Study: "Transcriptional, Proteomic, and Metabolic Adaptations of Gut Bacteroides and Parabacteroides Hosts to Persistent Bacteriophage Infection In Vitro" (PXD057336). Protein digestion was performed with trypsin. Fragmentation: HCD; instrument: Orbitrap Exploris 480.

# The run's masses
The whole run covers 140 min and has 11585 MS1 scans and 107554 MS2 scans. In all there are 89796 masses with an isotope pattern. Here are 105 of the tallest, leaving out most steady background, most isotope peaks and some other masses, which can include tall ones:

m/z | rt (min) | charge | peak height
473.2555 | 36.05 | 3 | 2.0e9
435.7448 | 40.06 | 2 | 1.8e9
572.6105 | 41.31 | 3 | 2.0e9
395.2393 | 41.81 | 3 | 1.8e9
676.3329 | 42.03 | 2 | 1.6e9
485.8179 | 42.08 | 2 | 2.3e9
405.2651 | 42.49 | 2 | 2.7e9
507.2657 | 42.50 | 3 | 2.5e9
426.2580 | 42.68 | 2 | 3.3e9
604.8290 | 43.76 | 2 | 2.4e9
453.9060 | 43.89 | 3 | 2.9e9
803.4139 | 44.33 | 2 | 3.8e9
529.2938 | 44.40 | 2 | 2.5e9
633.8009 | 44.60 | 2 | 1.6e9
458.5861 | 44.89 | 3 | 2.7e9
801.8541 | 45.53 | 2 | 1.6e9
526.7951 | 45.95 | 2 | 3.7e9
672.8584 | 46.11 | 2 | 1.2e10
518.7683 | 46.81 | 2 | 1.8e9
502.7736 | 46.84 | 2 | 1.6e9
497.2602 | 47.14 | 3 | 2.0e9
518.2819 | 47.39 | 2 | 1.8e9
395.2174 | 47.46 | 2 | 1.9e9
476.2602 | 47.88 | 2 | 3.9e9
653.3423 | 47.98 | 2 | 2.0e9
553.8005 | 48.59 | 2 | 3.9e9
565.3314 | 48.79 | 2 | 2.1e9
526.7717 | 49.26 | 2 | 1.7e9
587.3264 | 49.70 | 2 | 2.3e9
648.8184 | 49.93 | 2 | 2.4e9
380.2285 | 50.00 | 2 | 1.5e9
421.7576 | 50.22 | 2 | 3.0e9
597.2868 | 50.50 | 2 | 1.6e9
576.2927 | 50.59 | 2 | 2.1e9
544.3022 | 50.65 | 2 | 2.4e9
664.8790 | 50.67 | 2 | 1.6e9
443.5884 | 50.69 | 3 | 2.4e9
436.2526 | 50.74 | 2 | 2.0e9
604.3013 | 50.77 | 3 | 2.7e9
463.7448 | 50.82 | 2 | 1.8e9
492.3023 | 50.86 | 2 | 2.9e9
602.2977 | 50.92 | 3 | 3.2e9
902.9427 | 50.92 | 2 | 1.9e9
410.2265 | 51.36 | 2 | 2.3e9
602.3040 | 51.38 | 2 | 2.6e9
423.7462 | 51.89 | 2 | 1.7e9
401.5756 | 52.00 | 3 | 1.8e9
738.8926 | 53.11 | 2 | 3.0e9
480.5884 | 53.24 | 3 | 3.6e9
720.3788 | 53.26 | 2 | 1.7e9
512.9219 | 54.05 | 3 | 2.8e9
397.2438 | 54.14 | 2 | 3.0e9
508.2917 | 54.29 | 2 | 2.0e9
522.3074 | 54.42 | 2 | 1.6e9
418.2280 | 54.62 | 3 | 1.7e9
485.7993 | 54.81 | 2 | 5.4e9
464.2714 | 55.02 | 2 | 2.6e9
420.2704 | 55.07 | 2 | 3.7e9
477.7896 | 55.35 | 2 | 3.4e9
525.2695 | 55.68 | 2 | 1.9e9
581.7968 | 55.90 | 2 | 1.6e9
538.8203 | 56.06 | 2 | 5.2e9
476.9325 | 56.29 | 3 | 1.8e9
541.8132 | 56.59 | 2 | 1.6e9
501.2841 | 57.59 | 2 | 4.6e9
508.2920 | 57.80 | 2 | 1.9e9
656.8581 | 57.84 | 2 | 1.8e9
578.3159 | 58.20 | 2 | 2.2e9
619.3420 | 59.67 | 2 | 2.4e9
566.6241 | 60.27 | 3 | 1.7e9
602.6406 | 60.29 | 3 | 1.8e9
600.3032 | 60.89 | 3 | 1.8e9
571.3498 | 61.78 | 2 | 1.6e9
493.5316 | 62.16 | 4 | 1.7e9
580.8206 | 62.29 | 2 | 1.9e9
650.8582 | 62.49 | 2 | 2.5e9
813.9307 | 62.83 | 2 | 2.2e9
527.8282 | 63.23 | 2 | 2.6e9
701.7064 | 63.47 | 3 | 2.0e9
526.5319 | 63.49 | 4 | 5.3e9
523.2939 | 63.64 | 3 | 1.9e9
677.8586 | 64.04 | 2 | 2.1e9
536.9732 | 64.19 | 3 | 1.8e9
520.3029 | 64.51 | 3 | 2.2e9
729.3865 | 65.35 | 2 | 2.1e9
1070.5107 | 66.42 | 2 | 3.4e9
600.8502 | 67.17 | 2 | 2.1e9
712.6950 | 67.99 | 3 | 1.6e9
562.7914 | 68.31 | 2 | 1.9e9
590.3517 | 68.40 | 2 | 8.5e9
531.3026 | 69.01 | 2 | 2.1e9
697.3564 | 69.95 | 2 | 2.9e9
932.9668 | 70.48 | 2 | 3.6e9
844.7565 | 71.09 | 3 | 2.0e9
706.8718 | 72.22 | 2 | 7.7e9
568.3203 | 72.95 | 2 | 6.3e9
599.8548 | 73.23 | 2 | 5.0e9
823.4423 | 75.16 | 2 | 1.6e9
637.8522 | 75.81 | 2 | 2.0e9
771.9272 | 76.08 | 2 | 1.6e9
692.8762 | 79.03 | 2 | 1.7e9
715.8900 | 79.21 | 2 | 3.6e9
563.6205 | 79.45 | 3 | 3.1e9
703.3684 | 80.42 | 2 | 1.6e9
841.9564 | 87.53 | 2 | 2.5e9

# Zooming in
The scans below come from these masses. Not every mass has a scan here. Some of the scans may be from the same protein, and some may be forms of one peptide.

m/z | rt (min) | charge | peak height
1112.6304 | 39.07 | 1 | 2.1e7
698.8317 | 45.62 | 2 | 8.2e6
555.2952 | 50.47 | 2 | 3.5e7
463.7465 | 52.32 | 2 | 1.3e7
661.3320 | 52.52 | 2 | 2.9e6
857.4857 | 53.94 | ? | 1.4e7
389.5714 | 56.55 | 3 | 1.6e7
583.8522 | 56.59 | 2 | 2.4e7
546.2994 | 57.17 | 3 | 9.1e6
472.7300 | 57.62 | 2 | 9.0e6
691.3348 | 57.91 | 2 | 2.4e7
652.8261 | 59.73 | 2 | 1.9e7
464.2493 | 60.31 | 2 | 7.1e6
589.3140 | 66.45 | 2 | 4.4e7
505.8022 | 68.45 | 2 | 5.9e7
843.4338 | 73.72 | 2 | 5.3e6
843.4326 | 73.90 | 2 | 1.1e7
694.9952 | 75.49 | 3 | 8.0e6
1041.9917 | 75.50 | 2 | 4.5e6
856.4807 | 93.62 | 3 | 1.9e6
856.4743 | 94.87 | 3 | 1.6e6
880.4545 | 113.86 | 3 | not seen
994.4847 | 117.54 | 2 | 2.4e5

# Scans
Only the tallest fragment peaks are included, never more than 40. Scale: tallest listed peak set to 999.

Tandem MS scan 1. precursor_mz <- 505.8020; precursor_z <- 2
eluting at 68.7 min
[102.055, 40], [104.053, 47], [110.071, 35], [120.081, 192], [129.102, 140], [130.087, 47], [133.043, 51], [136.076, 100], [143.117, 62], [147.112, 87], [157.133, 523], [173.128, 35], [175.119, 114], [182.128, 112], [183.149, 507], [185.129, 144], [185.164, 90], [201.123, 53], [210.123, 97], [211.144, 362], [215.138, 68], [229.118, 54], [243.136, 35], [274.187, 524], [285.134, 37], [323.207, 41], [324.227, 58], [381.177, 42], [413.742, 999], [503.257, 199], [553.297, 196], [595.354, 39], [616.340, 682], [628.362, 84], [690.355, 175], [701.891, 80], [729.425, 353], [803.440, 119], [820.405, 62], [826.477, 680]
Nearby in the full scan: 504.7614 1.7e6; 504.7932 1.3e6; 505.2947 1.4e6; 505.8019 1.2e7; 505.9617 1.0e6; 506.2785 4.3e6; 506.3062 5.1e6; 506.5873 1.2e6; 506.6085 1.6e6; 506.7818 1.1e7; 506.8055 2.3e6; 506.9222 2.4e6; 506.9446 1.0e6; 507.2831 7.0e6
Ion assignments: y1 +R (175.119), y2 +V (274.187), y4 +ND (503.257), y5 +I (616.340), y6 +L (729.425), y7 +P (826.477), y7^2 (413.742), b2 +AI (185.129), a2 (157.133), IP-28 internal (183.149), IP internal (211.144), IPL internal (324.227), PLIND internal (553.297)
Call: AIPLINDVR (very strong, 99%)

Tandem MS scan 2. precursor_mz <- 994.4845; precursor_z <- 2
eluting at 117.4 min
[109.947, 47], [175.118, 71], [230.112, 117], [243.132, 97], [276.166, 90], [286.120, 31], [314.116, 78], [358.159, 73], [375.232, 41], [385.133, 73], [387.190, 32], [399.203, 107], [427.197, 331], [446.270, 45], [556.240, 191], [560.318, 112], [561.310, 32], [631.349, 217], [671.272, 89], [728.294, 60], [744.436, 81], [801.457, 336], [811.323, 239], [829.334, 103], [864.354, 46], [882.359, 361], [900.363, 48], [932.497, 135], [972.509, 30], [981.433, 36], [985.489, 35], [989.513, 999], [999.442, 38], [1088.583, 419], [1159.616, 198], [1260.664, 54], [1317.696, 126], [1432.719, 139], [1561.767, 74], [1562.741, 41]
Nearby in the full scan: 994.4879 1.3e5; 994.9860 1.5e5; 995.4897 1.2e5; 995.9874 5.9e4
Ion assignments: y1 +R (175.118), y2 +T (276.166), y3 +V (375.232), y4 +A (446.270), y5 +N (560.318), y6 +A (631.349), y7 +I (744.436), y8 +G (801.457), y9 +M (932.497), y10 +G (989.513), y11 +V (1088.583), y12 +A (1159.616), y13 +T (1260.664), y14 +G (1317.696), y15 +D (1432.719), y16 +E (1561.767), b3 +C(pyrocam)GI (314.116), b4 +I (427.197), b5 +E (556.240), b6 +D (671.272), b7 +G (728.294), b8 +T (829.334), b9 +A (900.363), b10 +V (999.442), y10-17 (972.509), b8-18 (811.323), b9-18 (882.359), b10-18 (981.433), a3 (286.120), a4 (399.203), p-18^2 (985.489), GTA internal (230.112), IE internal (243.132), IED internal (358.159)
Call: C(pyrocam)GIIEDGTAVGMGIANAVTR (moderate, 70%)

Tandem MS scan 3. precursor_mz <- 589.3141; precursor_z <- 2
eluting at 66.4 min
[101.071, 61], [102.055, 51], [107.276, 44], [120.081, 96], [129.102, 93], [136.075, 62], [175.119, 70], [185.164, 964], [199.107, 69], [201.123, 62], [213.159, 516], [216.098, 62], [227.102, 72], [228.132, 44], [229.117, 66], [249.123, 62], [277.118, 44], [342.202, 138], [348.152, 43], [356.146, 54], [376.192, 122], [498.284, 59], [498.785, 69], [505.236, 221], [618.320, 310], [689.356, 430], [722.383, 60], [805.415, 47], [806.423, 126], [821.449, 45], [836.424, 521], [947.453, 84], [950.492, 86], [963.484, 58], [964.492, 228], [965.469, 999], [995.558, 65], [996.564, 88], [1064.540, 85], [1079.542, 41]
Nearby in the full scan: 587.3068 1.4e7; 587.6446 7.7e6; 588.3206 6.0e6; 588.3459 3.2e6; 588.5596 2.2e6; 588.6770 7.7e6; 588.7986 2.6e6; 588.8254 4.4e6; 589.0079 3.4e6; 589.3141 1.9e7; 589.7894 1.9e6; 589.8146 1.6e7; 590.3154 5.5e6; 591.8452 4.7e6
Ion assignments: y1 +R (175.119), y3 +NS (376.192), y4 +E (505.236), y5 +L (618.320), y6 +A (689.356), y7 +F (836.424), y8 +E (965.469), y9 +V (1064.540), b2 +LV (213.159), b3 +E (342.202), y8-18 (947.453), a2 (185.164), VE-28 internal (201.123), VE internal (229.117), EF-28 internal (249.123), EF internal (277.118), EFA internal (348.152), imm E (102.055), imm F (120.081)
Call: LVEFALENSR (very strong, 99%)

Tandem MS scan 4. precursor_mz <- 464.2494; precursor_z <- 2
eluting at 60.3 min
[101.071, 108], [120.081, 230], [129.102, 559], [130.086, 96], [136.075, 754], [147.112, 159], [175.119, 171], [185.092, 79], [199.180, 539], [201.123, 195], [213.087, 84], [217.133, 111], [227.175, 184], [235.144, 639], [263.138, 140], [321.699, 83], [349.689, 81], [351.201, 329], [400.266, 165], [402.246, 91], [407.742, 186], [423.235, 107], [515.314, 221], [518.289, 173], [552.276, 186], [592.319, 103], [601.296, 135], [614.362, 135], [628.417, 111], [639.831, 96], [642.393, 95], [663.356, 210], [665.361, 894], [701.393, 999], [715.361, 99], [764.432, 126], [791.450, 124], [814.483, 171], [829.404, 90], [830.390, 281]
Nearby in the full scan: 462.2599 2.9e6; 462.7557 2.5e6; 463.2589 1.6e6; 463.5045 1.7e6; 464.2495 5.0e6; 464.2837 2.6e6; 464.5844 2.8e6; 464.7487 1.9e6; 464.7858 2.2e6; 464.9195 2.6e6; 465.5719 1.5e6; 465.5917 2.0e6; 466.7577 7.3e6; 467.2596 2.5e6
Ion assignments: y1 +R (175.119), y3 +TF (423.235), y4 +E (552.276), y5 +L (665.361), y6 +V (764.432), b2 +YV (263.138), a2 (235.144), imm F (120.081), imm Y (136.075)
Call: YVLETFR (very strong, 99%)

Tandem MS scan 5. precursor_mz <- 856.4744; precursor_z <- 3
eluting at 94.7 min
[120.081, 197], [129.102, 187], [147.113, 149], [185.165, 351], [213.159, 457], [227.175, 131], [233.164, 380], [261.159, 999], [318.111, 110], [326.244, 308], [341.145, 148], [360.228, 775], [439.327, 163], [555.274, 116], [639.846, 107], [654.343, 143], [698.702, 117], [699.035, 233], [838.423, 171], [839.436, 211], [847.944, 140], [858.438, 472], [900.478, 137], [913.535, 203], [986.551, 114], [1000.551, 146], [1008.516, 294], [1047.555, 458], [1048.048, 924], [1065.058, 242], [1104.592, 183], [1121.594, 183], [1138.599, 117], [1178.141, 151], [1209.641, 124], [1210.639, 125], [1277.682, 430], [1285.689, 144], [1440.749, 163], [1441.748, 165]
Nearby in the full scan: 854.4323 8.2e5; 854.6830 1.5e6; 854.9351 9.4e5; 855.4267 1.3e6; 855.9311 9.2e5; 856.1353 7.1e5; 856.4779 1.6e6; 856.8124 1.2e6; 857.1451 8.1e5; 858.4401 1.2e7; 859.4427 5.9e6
Ion assignments: y1 +K (147.113), y9 (913.535), y13 (1285.689), y18^2 (900.478), y20^2 +TD (1008.516), y21^2 +L (1065.058), y22^2 +L (1121.594), y23^2 +I (1178.141), b2 +VI (213.159), b3 +I (326.244), b4 +L (439.327), y1-18 (129.102), a2 (185.165)
Call: VIILLTDGTNNKGDISPLTAAEIAK (strong, 90%)

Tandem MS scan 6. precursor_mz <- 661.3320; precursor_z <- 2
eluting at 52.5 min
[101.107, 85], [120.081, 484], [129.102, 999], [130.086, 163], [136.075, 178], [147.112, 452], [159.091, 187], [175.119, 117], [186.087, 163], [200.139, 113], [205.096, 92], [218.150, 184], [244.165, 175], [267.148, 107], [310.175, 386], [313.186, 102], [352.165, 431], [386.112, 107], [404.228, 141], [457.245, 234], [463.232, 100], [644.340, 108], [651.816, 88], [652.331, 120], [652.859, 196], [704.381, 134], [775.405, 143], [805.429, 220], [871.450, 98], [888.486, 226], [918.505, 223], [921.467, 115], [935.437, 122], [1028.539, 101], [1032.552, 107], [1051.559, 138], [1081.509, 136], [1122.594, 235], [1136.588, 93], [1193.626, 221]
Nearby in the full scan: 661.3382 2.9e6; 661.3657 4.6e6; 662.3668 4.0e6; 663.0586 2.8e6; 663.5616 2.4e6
Ion assignments: y1 +K (147.112), y6 (805.429), y7 +L (918.505), b5 (644.340), y1-18 (129.102), y1-17 (130.086), p-17^2 (652.331), imm K (101.107), imm W (159.091)
Call: IEC(cam)LKTDWQK via the M+1 peak (very weak, 35%) or QSAVGTNM(ox)PLMR via the M+1 peak (very weak, 5%)

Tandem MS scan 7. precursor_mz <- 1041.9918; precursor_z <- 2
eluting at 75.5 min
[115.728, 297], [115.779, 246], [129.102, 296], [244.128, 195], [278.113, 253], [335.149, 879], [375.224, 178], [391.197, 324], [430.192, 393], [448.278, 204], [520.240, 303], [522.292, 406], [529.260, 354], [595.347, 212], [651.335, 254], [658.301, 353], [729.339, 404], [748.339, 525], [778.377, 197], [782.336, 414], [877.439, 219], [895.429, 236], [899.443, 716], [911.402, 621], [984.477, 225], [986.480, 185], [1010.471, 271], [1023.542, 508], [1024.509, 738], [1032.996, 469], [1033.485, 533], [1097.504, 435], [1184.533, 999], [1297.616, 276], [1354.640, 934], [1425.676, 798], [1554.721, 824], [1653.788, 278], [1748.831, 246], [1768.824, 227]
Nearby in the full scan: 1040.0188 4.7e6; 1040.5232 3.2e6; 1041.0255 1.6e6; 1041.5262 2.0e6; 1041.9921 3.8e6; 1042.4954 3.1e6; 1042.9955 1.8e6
Ion assignments: y2 +C(cam)R (335.149), y6 (748.339), y7 +Y (911.402), y8 +V (1010.471), y9 +S (1097.504), y10 +S (1184.533), y11 +L (1297.616), y12 +G (1354.640), y13 +A (1425.676), y14 +E (1554.721), y15 +V (1653.788), y16 +D (1768.824), y18^2 +KA (984.477), b2 +DK (244.128), b4 +AD (430.192), b5 +V (529.260), b6 +E (658.301), b7 +A (729.339), b9 +GL (899.443), b10 +S (986.480), b17 (1748.831), p-17^2 (1033.485)
Call: DKADVEAGLSSVYGQLDC(cam)R (very strong, 99%)

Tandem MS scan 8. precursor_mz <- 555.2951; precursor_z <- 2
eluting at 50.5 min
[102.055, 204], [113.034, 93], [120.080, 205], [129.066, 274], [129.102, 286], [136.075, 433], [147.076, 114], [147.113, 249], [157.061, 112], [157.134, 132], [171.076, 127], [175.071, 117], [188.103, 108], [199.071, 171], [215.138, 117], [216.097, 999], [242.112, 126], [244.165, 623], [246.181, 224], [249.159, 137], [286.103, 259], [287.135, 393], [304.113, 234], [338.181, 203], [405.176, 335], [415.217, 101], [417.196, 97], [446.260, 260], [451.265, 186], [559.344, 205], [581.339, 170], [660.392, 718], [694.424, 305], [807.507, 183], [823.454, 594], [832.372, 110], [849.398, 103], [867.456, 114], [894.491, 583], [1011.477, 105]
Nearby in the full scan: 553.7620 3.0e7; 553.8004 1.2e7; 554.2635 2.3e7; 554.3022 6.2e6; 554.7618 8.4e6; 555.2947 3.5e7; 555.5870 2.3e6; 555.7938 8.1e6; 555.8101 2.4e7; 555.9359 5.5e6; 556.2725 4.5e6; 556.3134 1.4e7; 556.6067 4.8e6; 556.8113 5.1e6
Ion assignments: y1 +K (147.113), y2 +V (246.181), y4 +AE (446.260), y5 +I (559.344), y6 +T (660.392), y7 +Y (823.454), y8 +A (894.491), b2 +TN (216.097), b3 +A (287.135), y1-18 (129.102), b2-17 (199.071), a2 (188.103), TI internal (215.138), TIAE internal (415.217), imm E (102.055), imm Y (136.075)
Call: TNAYTIAEVK (very strong, 99%)
Likely interfering peptide: SSEILSHIPK (2+, m/z 555.81): b2 (175.071), y2 (244.165), b3 (304.113), b4 (417.196), y5 (581.339), y6 (694.424), y7 (807.507), b8 (867.456)

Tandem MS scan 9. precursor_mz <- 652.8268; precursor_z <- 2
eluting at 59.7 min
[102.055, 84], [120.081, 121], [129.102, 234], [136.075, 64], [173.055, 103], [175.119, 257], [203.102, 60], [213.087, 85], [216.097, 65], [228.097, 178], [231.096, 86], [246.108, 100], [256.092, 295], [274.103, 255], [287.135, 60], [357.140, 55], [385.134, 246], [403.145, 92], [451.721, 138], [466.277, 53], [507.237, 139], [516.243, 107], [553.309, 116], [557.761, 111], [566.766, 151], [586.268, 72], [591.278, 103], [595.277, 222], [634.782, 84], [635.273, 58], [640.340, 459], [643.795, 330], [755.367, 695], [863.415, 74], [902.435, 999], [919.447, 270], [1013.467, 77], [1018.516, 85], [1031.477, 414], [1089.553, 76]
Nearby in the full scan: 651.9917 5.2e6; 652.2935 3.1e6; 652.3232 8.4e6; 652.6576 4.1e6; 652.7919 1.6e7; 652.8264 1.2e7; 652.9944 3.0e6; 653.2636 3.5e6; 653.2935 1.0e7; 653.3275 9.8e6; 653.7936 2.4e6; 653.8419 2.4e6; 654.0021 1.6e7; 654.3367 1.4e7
Ion assignments: y1 +R (175.119), y8 (919.447), y9 +V (1018.516), y10 +A (1089.553), b2 +QS (216.097), b3 +A (287.135)
Call: QSAVGTNMPLMR (strong, 90%)
Likely interfering peptide: GTDEPEVIEC(cam)R (2+, m/z 652.79): b3 (274.103), b4 (403.145), y7 (902.435), y8 (1031.477)

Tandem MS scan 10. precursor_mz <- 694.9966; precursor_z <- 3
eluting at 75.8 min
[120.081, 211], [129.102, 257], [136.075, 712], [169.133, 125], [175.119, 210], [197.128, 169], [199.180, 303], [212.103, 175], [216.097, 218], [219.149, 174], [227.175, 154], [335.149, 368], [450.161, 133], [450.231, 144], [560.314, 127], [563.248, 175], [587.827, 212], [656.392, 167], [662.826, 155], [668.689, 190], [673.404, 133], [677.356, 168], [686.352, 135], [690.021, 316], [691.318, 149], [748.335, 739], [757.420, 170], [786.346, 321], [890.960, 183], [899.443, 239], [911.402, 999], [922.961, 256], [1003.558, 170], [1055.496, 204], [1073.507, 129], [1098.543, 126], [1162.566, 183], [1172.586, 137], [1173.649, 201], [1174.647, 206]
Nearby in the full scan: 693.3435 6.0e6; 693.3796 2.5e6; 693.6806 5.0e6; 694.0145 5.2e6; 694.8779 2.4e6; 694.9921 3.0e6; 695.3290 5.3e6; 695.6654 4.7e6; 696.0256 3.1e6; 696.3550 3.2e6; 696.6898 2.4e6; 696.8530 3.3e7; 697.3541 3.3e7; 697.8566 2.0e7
The same neutral mass as scan 7, at another charge and at about the same time. The peaks in common include scan 7's b9, y2, y6 and y7.
Ion assignments: y1 +R (175.119), y2 +C(cam) (335.149), y5 +QLD (691.318), y6 +G (748.335), y7 +Y (911.402), b9 (899.443), b9^2 (450.231), b11 +SS (1073.507), b12 +V (1172.586), b11-18 (1055.496), imm Y (136.075)
Call: DKADVEAGLSSVYGQLDC(cam)R (strong, 90%)

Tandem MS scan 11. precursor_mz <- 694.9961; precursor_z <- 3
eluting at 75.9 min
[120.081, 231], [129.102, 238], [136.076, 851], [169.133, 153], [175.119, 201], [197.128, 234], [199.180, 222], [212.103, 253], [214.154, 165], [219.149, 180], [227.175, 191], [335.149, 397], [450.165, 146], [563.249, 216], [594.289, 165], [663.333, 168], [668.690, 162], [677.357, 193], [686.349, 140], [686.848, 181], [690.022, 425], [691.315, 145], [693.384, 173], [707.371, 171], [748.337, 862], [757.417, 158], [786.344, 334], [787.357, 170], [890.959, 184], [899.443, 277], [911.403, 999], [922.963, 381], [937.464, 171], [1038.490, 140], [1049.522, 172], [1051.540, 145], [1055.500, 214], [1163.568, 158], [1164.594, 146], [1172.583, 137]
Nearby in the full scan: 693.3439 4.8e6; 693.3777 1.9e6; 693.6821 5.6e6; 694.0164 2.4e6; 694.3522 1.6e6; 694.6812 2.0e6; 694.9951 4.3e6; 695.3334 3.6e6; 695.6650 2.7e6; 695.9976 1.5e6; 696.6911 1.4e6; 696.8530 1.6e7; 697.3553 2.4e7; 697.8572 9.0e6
The same precursor as scan 10 and at about the same time. Recurring here: scan 10's b9, b12, y1, y2, y5, y6 and y7.
Ion assignments: y1 +R (175.119), y2 +C(cam) (335.149), y5 +QLD (691.315), y6 +G (748.337), y7 +Y (911.403), b9 (899.443), b12 +SSV (1172.583), b11-18 (1055.500), imm Y (136.076)
Call: DKADVEAGLSSVYGQLDC(cam)R (strong, 90%)

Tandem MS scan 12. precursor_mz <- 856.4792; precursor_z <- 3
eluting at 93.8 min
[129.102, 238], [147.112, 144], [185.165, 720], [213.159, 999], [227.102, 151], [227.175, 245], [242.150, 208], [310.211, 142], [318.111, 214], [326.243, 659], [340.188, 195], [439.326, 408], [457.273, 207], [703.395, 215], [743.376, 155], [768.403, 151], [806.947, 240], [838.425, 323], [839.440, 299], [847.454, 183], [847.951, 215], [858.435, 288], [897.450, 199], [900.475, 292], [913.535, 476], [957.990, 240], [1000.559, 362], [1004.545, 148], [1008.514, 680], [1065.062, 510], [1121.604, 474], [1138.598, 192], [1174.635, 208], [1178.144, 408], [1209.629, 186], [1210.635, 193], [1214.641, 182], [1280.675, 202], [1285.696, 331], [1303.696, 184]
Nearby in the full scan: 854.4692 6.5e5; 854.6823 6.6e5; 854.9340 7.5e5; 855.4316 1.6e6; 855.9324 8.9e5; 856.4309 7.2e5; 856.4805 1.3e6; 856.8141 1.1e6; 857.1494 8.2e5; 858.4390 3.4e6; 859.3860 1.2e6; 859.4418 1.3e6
Same precursor as scan 5. Recurring here: scan 5's y1, y9, y13, y18^2, y20^2, y21^2, y22^2 and y23^2.
Ion assignments: y1 +K (147.112), y7 (703.395), y9 +PL (913.535), y9^2 (457.273), y10 +S (1000.559), y13 +GDI (1285.696), y18^2 (900.475), y19^2 +D (957.990), y20^2 +T (1008.514), y21^2 +L (1065.062), y22^2 +L (1121.604), y23^2 +I (1178.144), b2 +VI (213.159), b3 +I (326.243), b4 +L (439.326), y1-18 (129.102), a2 (185.165), II internal (227.175)
Call: VIILLTDGTNNKGDISPLTAAEIAK (strong, 90%)

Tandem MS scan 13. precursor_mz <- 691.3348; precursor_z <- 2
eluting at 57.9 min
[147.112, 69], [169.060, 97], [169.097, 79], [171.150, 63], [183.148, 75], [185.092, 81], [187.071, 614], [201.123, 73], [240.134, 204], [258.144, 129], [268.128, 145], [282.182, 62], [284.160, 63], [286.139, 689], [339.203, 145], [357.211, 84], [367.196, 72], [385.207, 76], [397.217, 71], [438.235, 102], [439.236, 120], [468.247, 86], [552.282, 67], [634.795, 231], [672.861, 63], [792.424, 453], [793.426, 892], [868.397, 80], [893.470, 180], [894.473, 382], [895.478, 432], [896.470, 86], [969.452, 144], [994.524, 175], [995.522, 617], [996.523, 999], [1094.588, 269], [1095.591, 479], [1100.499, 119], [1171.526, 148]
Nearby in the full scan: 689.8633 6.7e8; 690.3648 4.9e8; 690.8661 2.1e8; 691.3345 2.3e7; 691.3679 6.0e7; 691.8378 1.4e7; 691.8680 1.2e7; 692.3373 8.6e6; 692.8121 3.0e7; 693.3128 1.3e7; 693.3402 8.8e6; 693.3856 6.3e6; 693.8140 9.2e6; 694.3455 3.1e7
Ion assignments: y1 +K (147.112), y8 (868.397), y9 +T (969.452), y10 +M (1100.499), y11 +A (1171.526), y12^2 +P (634.795), b3 +LPA (282.182), a2 (183.148)
Call: LPAMTGSDYEAVK (strong, 90%)
Likely interfering peptide: EGVVTTPSGLQYK (2+, m/z 689.86): b2 (187.071), b3 (286.139), b4 (385.207), y3 (438.235), y7 (792.424), y8 (893.470), y9 (994.524)

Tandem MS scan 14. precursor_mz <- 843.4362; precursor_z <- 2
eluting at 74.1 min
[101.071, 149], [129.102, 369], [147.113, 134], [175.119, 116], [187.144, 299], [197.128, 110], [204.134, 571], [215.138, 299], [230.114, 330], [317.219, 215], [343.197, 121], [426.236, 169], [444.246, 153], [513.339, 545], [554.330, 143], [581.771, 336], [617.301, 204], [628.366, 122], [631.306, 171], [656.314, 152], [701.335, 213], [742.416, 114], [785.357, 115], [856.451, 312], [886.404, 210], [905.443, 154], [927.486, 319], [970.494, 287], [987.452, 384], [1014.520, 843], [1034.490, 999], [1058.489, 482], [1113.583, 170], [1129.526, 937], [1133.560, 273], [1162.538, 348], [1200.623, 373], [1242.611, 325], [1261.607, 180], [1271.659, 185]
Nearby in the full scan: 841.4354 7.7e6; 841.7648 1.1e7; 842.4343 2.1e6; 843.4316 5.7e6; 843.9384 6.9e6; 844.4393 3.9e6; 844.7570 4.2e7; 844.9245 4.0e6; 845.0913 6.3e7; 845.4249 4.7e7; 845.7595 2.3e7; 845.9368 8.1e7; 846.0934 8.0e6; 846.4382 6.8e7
Ion assignments: y1 +R (175.119), y5 (656.314), y6 +E (785.357), y7 +T (886.404), y8 +T (987.452), y9 +A (1058.489), y10 +A (1129.526), y11 +I (1242.611), b2 +TL (215.138), b4 +TQ (444.246), b6 +IA (628.366), b2-18 (197.128), b4-18 (426.236), a2 (187.144), LTQ internal (343.197), imm Q (101.071)
Call: TLTQIAATTEGNYFR (strong, 90%)

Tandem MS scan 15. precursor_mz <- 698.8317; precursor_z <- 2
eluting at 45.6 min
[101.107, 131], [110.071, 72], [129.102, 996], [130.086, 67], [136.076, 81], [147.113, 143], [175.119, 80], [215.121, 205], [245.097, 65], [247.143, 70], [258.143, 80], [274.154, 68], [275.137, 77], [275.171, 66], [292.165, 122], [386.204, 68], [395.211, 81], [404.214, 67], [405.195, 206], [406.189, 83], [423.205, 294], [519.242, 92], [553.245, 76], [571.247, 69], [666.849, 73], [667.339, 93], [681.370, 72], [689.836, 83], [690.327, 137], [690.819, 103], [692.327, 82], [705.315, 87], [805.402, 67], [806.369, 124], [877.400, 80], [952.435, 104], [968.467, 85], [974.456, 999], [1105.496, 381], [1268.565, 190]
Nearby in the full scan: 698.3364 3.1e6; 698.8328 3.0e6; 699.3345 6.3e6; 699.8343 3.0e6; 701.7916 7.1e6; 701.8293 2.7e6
Ion assignments: y1 +K (147.113), y2 +Q (275.171), y3 +E (404.214), y4 +D (519.242), y5 +W (705.315), y6 +T (806.369), y7 +A (877.400), y8 +P (974.456), y9 +M (1105.496), y9^2 (553.245), y10 +Y (1268.565), b2 +KY (292.165), b3 +M (423.205), y1-18 (129.102), y1-17 (130.086), y2-17 (258.143), y3-18 (386.204), b2-18 (274.154), b2-17 (275.137), b3-18 (405.195), a1 (101.107), a3 (395.211), PATWD internal (571.247), imm Y (136.076)
Call: KYMPATWDEQK (very strong, 99%)

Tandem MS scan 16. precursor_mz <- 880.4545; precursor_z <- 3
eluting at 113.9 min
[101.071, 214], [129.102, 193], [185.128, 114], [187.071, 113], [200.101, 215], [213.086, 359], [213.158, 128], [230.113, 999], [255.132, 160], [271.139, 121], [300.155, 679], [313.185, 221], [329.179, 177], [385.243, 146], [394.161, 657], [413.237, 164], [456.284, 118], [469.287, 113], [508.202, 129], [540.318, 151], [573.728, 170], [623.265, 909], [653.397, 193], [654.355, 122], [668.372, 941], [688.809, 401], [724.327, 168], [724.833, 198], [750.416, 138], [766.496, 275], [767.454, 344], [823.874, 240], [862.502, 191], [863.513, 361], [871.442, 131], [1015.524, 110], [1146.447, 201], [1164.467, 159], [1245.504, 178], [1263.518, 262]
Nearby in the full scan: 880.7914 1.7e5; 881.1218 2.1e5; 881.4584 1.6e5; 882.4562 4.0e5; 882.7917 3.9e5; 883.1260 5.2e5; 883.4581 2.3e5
Ion assignments: -
Call: unidentified

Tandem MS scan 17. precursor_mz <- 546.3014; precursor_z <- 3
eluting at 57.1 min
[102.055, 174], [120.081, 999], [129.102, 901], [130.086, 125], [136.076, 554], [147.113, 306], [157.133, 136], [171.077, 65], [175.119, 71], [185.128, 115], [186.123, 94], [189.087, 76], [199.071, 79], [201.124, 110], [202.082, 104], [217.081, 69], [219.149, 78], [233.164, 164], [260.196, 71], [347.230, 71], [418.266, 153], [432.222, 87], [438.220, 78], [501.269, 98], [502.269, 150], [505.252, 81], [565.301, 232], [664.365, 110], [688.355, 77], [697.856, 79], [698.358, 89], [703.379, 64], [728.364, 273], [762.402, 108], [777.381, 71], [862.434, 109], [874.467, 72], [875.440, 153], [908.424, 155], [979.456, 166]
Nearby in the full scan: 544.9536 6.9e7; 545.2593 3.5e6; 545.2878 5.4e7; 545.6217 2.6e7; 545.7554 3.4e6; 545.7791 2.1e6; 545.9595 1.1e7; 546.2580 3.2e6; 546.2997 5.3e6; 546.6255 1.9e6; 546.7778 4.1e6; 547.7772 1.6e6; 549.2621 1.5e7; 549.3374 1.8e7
Ion assignments: y1 +K (147.113), y8^2 (502.269), y11^2 +EVY (697.856), b6 (762.402), y1-18 (129.102), y1-17 (130.086), imm E (102.055), imm Y (136.076), y11^2 isotope (698.358)
Call: LKEVYEEIDKLEK via the M+1 peak (moderate, 80%)

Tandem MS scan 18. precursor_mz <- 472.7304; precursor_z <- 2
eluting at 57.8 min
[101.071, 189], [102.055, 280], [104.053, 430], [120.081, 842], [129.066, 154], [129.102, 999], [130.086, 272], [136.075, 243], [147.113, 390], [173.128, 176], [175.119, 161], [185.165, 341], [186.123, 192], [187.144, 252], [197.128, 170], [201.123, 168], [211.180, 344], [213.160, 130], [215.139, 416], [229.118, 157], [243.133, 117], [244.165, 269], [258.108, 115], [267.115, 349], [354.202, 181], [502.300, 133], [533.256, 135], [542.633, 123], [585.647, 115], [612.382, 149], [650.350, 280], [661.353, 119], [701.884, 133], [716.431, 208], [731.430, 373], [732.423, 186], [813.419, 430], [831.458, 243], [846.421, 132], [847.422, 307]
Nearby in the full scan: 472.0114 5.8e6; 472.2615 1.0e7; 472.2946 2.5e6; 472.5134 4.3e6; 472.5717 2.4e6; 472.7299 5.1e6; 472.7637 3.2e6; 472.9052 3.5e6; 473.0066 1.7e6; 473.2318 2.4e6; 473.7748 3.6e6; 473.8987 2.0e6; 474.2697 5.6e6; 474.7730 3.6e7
Ion assignments: y1 +K (147.113), y5 (650.350), y6 +Y (813.419), y1-18 (129.102), y1-17 (130.086), a2 (267.115), imm E (102.055), imm M (104.053), imm F (120.081), imm Y (136.075)
Call: MYNEFLK (strong, 90%)

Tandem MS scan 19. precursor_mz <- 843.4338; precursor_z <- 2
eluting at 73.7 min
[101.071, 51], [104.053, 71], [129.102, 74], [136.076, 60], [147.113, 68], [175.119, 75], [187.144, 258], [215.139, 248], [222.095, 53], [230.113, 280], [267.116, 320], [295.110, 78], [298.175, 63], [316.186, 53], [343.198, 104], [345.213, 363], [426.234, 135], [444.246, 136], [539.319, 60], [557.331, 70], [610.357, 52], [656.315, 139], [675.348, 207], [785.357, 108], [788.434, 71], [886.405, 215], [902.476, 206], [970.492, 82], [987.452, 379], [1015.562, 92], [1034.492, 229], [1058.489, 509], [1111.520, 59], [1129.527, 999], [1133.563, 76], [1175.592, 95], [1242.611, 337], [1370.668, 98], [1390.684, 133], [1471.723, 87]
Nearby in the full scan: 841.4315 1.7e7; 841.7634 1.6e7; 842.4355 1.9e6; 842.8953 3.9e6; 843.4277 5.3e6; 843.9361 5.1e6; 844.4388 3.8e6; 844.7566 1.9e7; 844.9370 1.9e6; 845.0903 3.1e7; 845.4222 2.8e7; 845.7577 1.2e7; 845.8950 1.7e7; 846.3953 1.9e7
The same precursor as scan 14 and at about the same time. The peaks in common include that scan's y1, y5, y6, y7, y8, y9, y10 and y11.
Ion assignments: y1 +R (175.119), y5 (656.315), y6 +E (785.357), y7 +T (886.405), y8 +T (987.452), y9 +A (1058.489), y10 +A (1129.527), y11 +I (1242.611), y12 +Q (1370.668), y13 +T (1471.723), b2 +TL (215.139), b3 +T (316.186), b4 +Q (444.246), b5 +I (557.331), y10-18 (1111.520), b3-18 (298.175), b4-18 (426.234), b5-18 (539.319), b6-18 (610.357), a2 (187.144), TQ internal (230.113), LTQ internal (343.198), imm Q (101.071), imm Y (136.076)
Call: TLTQIAATTEGNYFR (strong, 90%)
Likely interfering peptide: MYGGTC(cam)INIGC(cam)IPTK (2+, m/z 842.90): y1 (147.113), b2 (295.110), y3 (345.213), y6 (675.348), y7 (788.434), y8 (902.476), y9 (1015.562), y10 (1175.592), y13 (1390.684)

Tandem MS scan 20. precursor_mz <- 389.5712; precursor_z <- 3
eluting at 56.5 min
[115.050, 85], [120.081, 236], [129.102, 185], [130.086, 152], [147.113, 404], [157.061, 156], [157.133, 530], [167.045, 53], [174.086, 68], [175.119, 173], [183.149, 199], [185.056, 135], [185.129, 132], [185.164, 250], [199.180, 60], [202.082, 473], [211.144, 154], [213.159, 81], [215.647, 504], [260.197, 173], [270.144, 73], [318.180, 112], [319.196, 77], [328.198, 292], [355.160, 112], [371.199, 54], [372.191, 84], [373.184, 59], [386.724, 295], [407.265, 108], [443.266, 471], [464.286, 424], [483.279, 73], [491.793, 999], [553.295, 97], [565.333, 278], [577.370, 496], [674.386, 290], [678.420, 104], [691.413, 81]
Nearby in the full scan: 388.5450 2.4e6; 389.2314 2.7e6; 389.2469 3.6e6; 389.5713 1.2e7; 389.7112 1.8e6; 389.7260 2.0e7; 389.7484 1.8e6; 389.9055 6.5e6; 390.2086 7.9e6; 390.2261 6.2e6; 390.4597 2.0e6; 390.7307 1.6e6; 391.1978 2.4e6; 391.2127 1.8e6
Against scan 1, this peptide measures about 156.10 Da heavier. Shared peaks include that scan's b2 and y1. Moved by the same mass, divided by the ion's charge: scan 1's y7^2 to 491.793 (y8^2 here).
Ion assignments: y1 +R (175.119), y3^2 +VR (215.647), y6^2 +IND (386.724), y7^2 +L (443.266), y8^2 +P (491.793), y8^3 (328.198), b2 +AI (185.129), y8-17^2 (483.279), a2 (157.133), PLIND internal (553.295)
Call: AIPLINDVRR (very strong, 99%)
Likely interfering peptide: SNLGFLK (2+, m/z 389.73): y1 (147.113), b2 (202.082), y2 (260.197), y3 (407.265), y4 (464.286), y5 (577.370), y6 (691.413)

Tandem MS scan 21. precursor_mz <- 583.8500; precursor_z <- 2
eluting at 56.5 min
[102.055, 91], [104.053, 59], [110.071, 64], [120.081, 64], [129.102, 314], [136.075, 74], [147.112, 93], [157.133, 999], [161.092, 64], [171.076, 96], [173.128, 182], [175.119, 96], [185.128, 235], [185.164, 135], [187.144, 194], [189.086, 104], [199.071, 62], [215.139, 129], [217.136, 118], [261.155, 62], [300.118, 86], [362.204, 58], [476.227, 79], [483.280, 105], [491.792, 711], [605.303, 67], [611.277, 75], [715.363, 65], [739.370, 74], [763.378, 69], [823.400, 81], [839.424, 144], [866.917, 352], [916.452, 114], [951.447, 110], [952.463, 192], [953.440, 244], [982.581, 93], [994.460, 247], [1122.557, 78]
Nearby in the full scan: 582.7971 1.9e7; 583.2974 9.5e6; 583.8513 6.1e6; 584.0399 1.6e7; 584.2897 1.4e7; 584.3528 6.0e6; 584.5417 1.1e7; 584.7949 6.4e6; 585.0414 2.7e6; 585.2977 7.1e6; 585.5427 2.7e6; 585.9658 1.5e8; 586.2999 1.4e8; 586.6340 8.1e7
Same neutral mass as scan 20, in a different charge state and at about the same time. Shared peaks include scan 20's b2, y1 and y8^2.
Ion assignments: y1 +R (175.119), y8 (982.581), y8^2 (491.792), b2 +AI (185.128), y8-17^2 (483.280), a2 (157.133)
Call: AIPLINDVRR (weak, 60%)
Likely interfering peptide: AIESTVSTDGHLKPYEGWTNK (4+, m/z 584.04): y1 (147.112), y2 (261.155), y3 (362.204), y5 (605.303), y8 (994.460), y9 (1122.557)

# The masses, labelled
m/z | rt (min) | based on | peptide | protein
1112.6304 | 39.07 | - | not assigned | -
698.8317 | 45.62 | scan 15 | KYMPATWDEQK | RagB/SusD family nutrient uptake outer membrane protein (A0A3E4KPR3)
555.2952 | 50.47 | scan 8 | TNAYTIAEVK | RagB/SusD family nutrient uptake outer membrane protein (A0A3E4KPR3)
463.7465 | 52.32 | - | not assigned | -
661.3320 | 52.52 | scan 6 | IEC(cam)LKTDWQK via the M+1 peak (only a guess) | -
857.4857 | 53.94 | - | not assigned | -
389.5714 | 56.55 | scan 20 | AIPLINDVRR | RagB/SusD family nutrient uptake outer membrane protein (A0A3E4KPR3)
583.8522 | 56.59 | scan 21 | AIPLINDVRR (uncertain) | RagB/SusD family nutrient uptake outer membrane protein (A0A3E4KPR3), if the peptide is right
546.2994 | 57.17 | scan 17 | LKEVYEEIDKLEK via the M+1 peak (uncertain) | VWA domain-containing protein (A0A139KQK1), if the peptide is right
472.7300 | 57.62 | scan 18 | MYNEFLK | RagB/SusD family nutrient uptake outer membrane protein (A0A3E4KPR3)
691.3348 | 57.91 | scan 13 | LPAMTGSDYEAVK | RagB/SusD family nutrient uptake outer membrane protein (A0A3E4KPR3)
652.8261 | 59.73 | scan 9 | QSAVGTNMPLMR | RagB/SusD family nutrient uptake outer membrane protein (A0A3E4KPR3)
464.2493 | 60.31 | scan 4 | YVLETFR | RagB/SusD family nutrient uptake outer membrane protein (A0A3E4KPR3)
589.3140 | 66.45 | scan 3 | LVEFALENSR | RagB/SusD family nutrient uptake outer membrane protein (A0A3E4KPR3)
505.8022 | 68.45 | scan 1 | AIPLINDVR | RagB/SusD family nutrient uptake outer membrane protein (A0A3E4KPR3)
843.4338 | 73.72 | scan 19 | TLTQIAATTEGNYFR | VWA domain-containing protein (A0A139KQK1)
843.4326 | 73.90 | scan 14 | TLTQIAATTEGNYFR | VWA domain-containing protein (A0A139KQK1)
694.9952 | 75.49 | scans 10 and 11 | DKADVEAGLSSVYGQLDC(cam)R | RagB/SusD family nutrient uptake outer membrane protein (A0A3E4KPR3)
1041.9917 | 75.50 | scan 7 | DKADVEAGLSSVYGQLDC(cam)R | RagB/SusD family nutrient uptake outer membrane protein (A0A3E4KPR3)
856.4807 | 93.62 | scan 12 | VIILLTDGTNNKGDISPLTAAEIAK | VWA domain-containing protein (A0A139KQK1)
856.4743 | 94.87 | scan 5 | VIILLTDGTNNKGDISPLTAAEIAK | VWA domain-containing protein (A0A139KQK1)
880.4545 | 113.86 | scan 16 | not assigned | -
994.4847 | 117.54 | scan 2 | C(pyrocam)GIIEDGTAVGMGIANAVTR (uncertain) | VWA domain-containing protein (A0A139KQK1), if the peptide is right

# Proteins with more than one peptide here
- Scans 1, 3, 4, 7, 8, 9, 10, 11, 13, 15, 18 and 20: 10 peptides of RagB/SusD family nutrient uptake outer membrane protein (DWX27_02180, A0A3E4KPR3, Bacteroides intestinalis). These scans cover residues 38-73, 317-323, 375-397, 418-427, 432-444 and 452-461 of its 506 residues. Scan 21 may belong here too.
- Scans 5, 12, 14 and 19: 2 peptides of VWA domain-containing protein (DW712_12760, A0A139KQK1, Bacteroides intestinalis). These scans cover residues 189-213 and 253-267 of its 327 residues. Scans 2 and 17 may belong here too.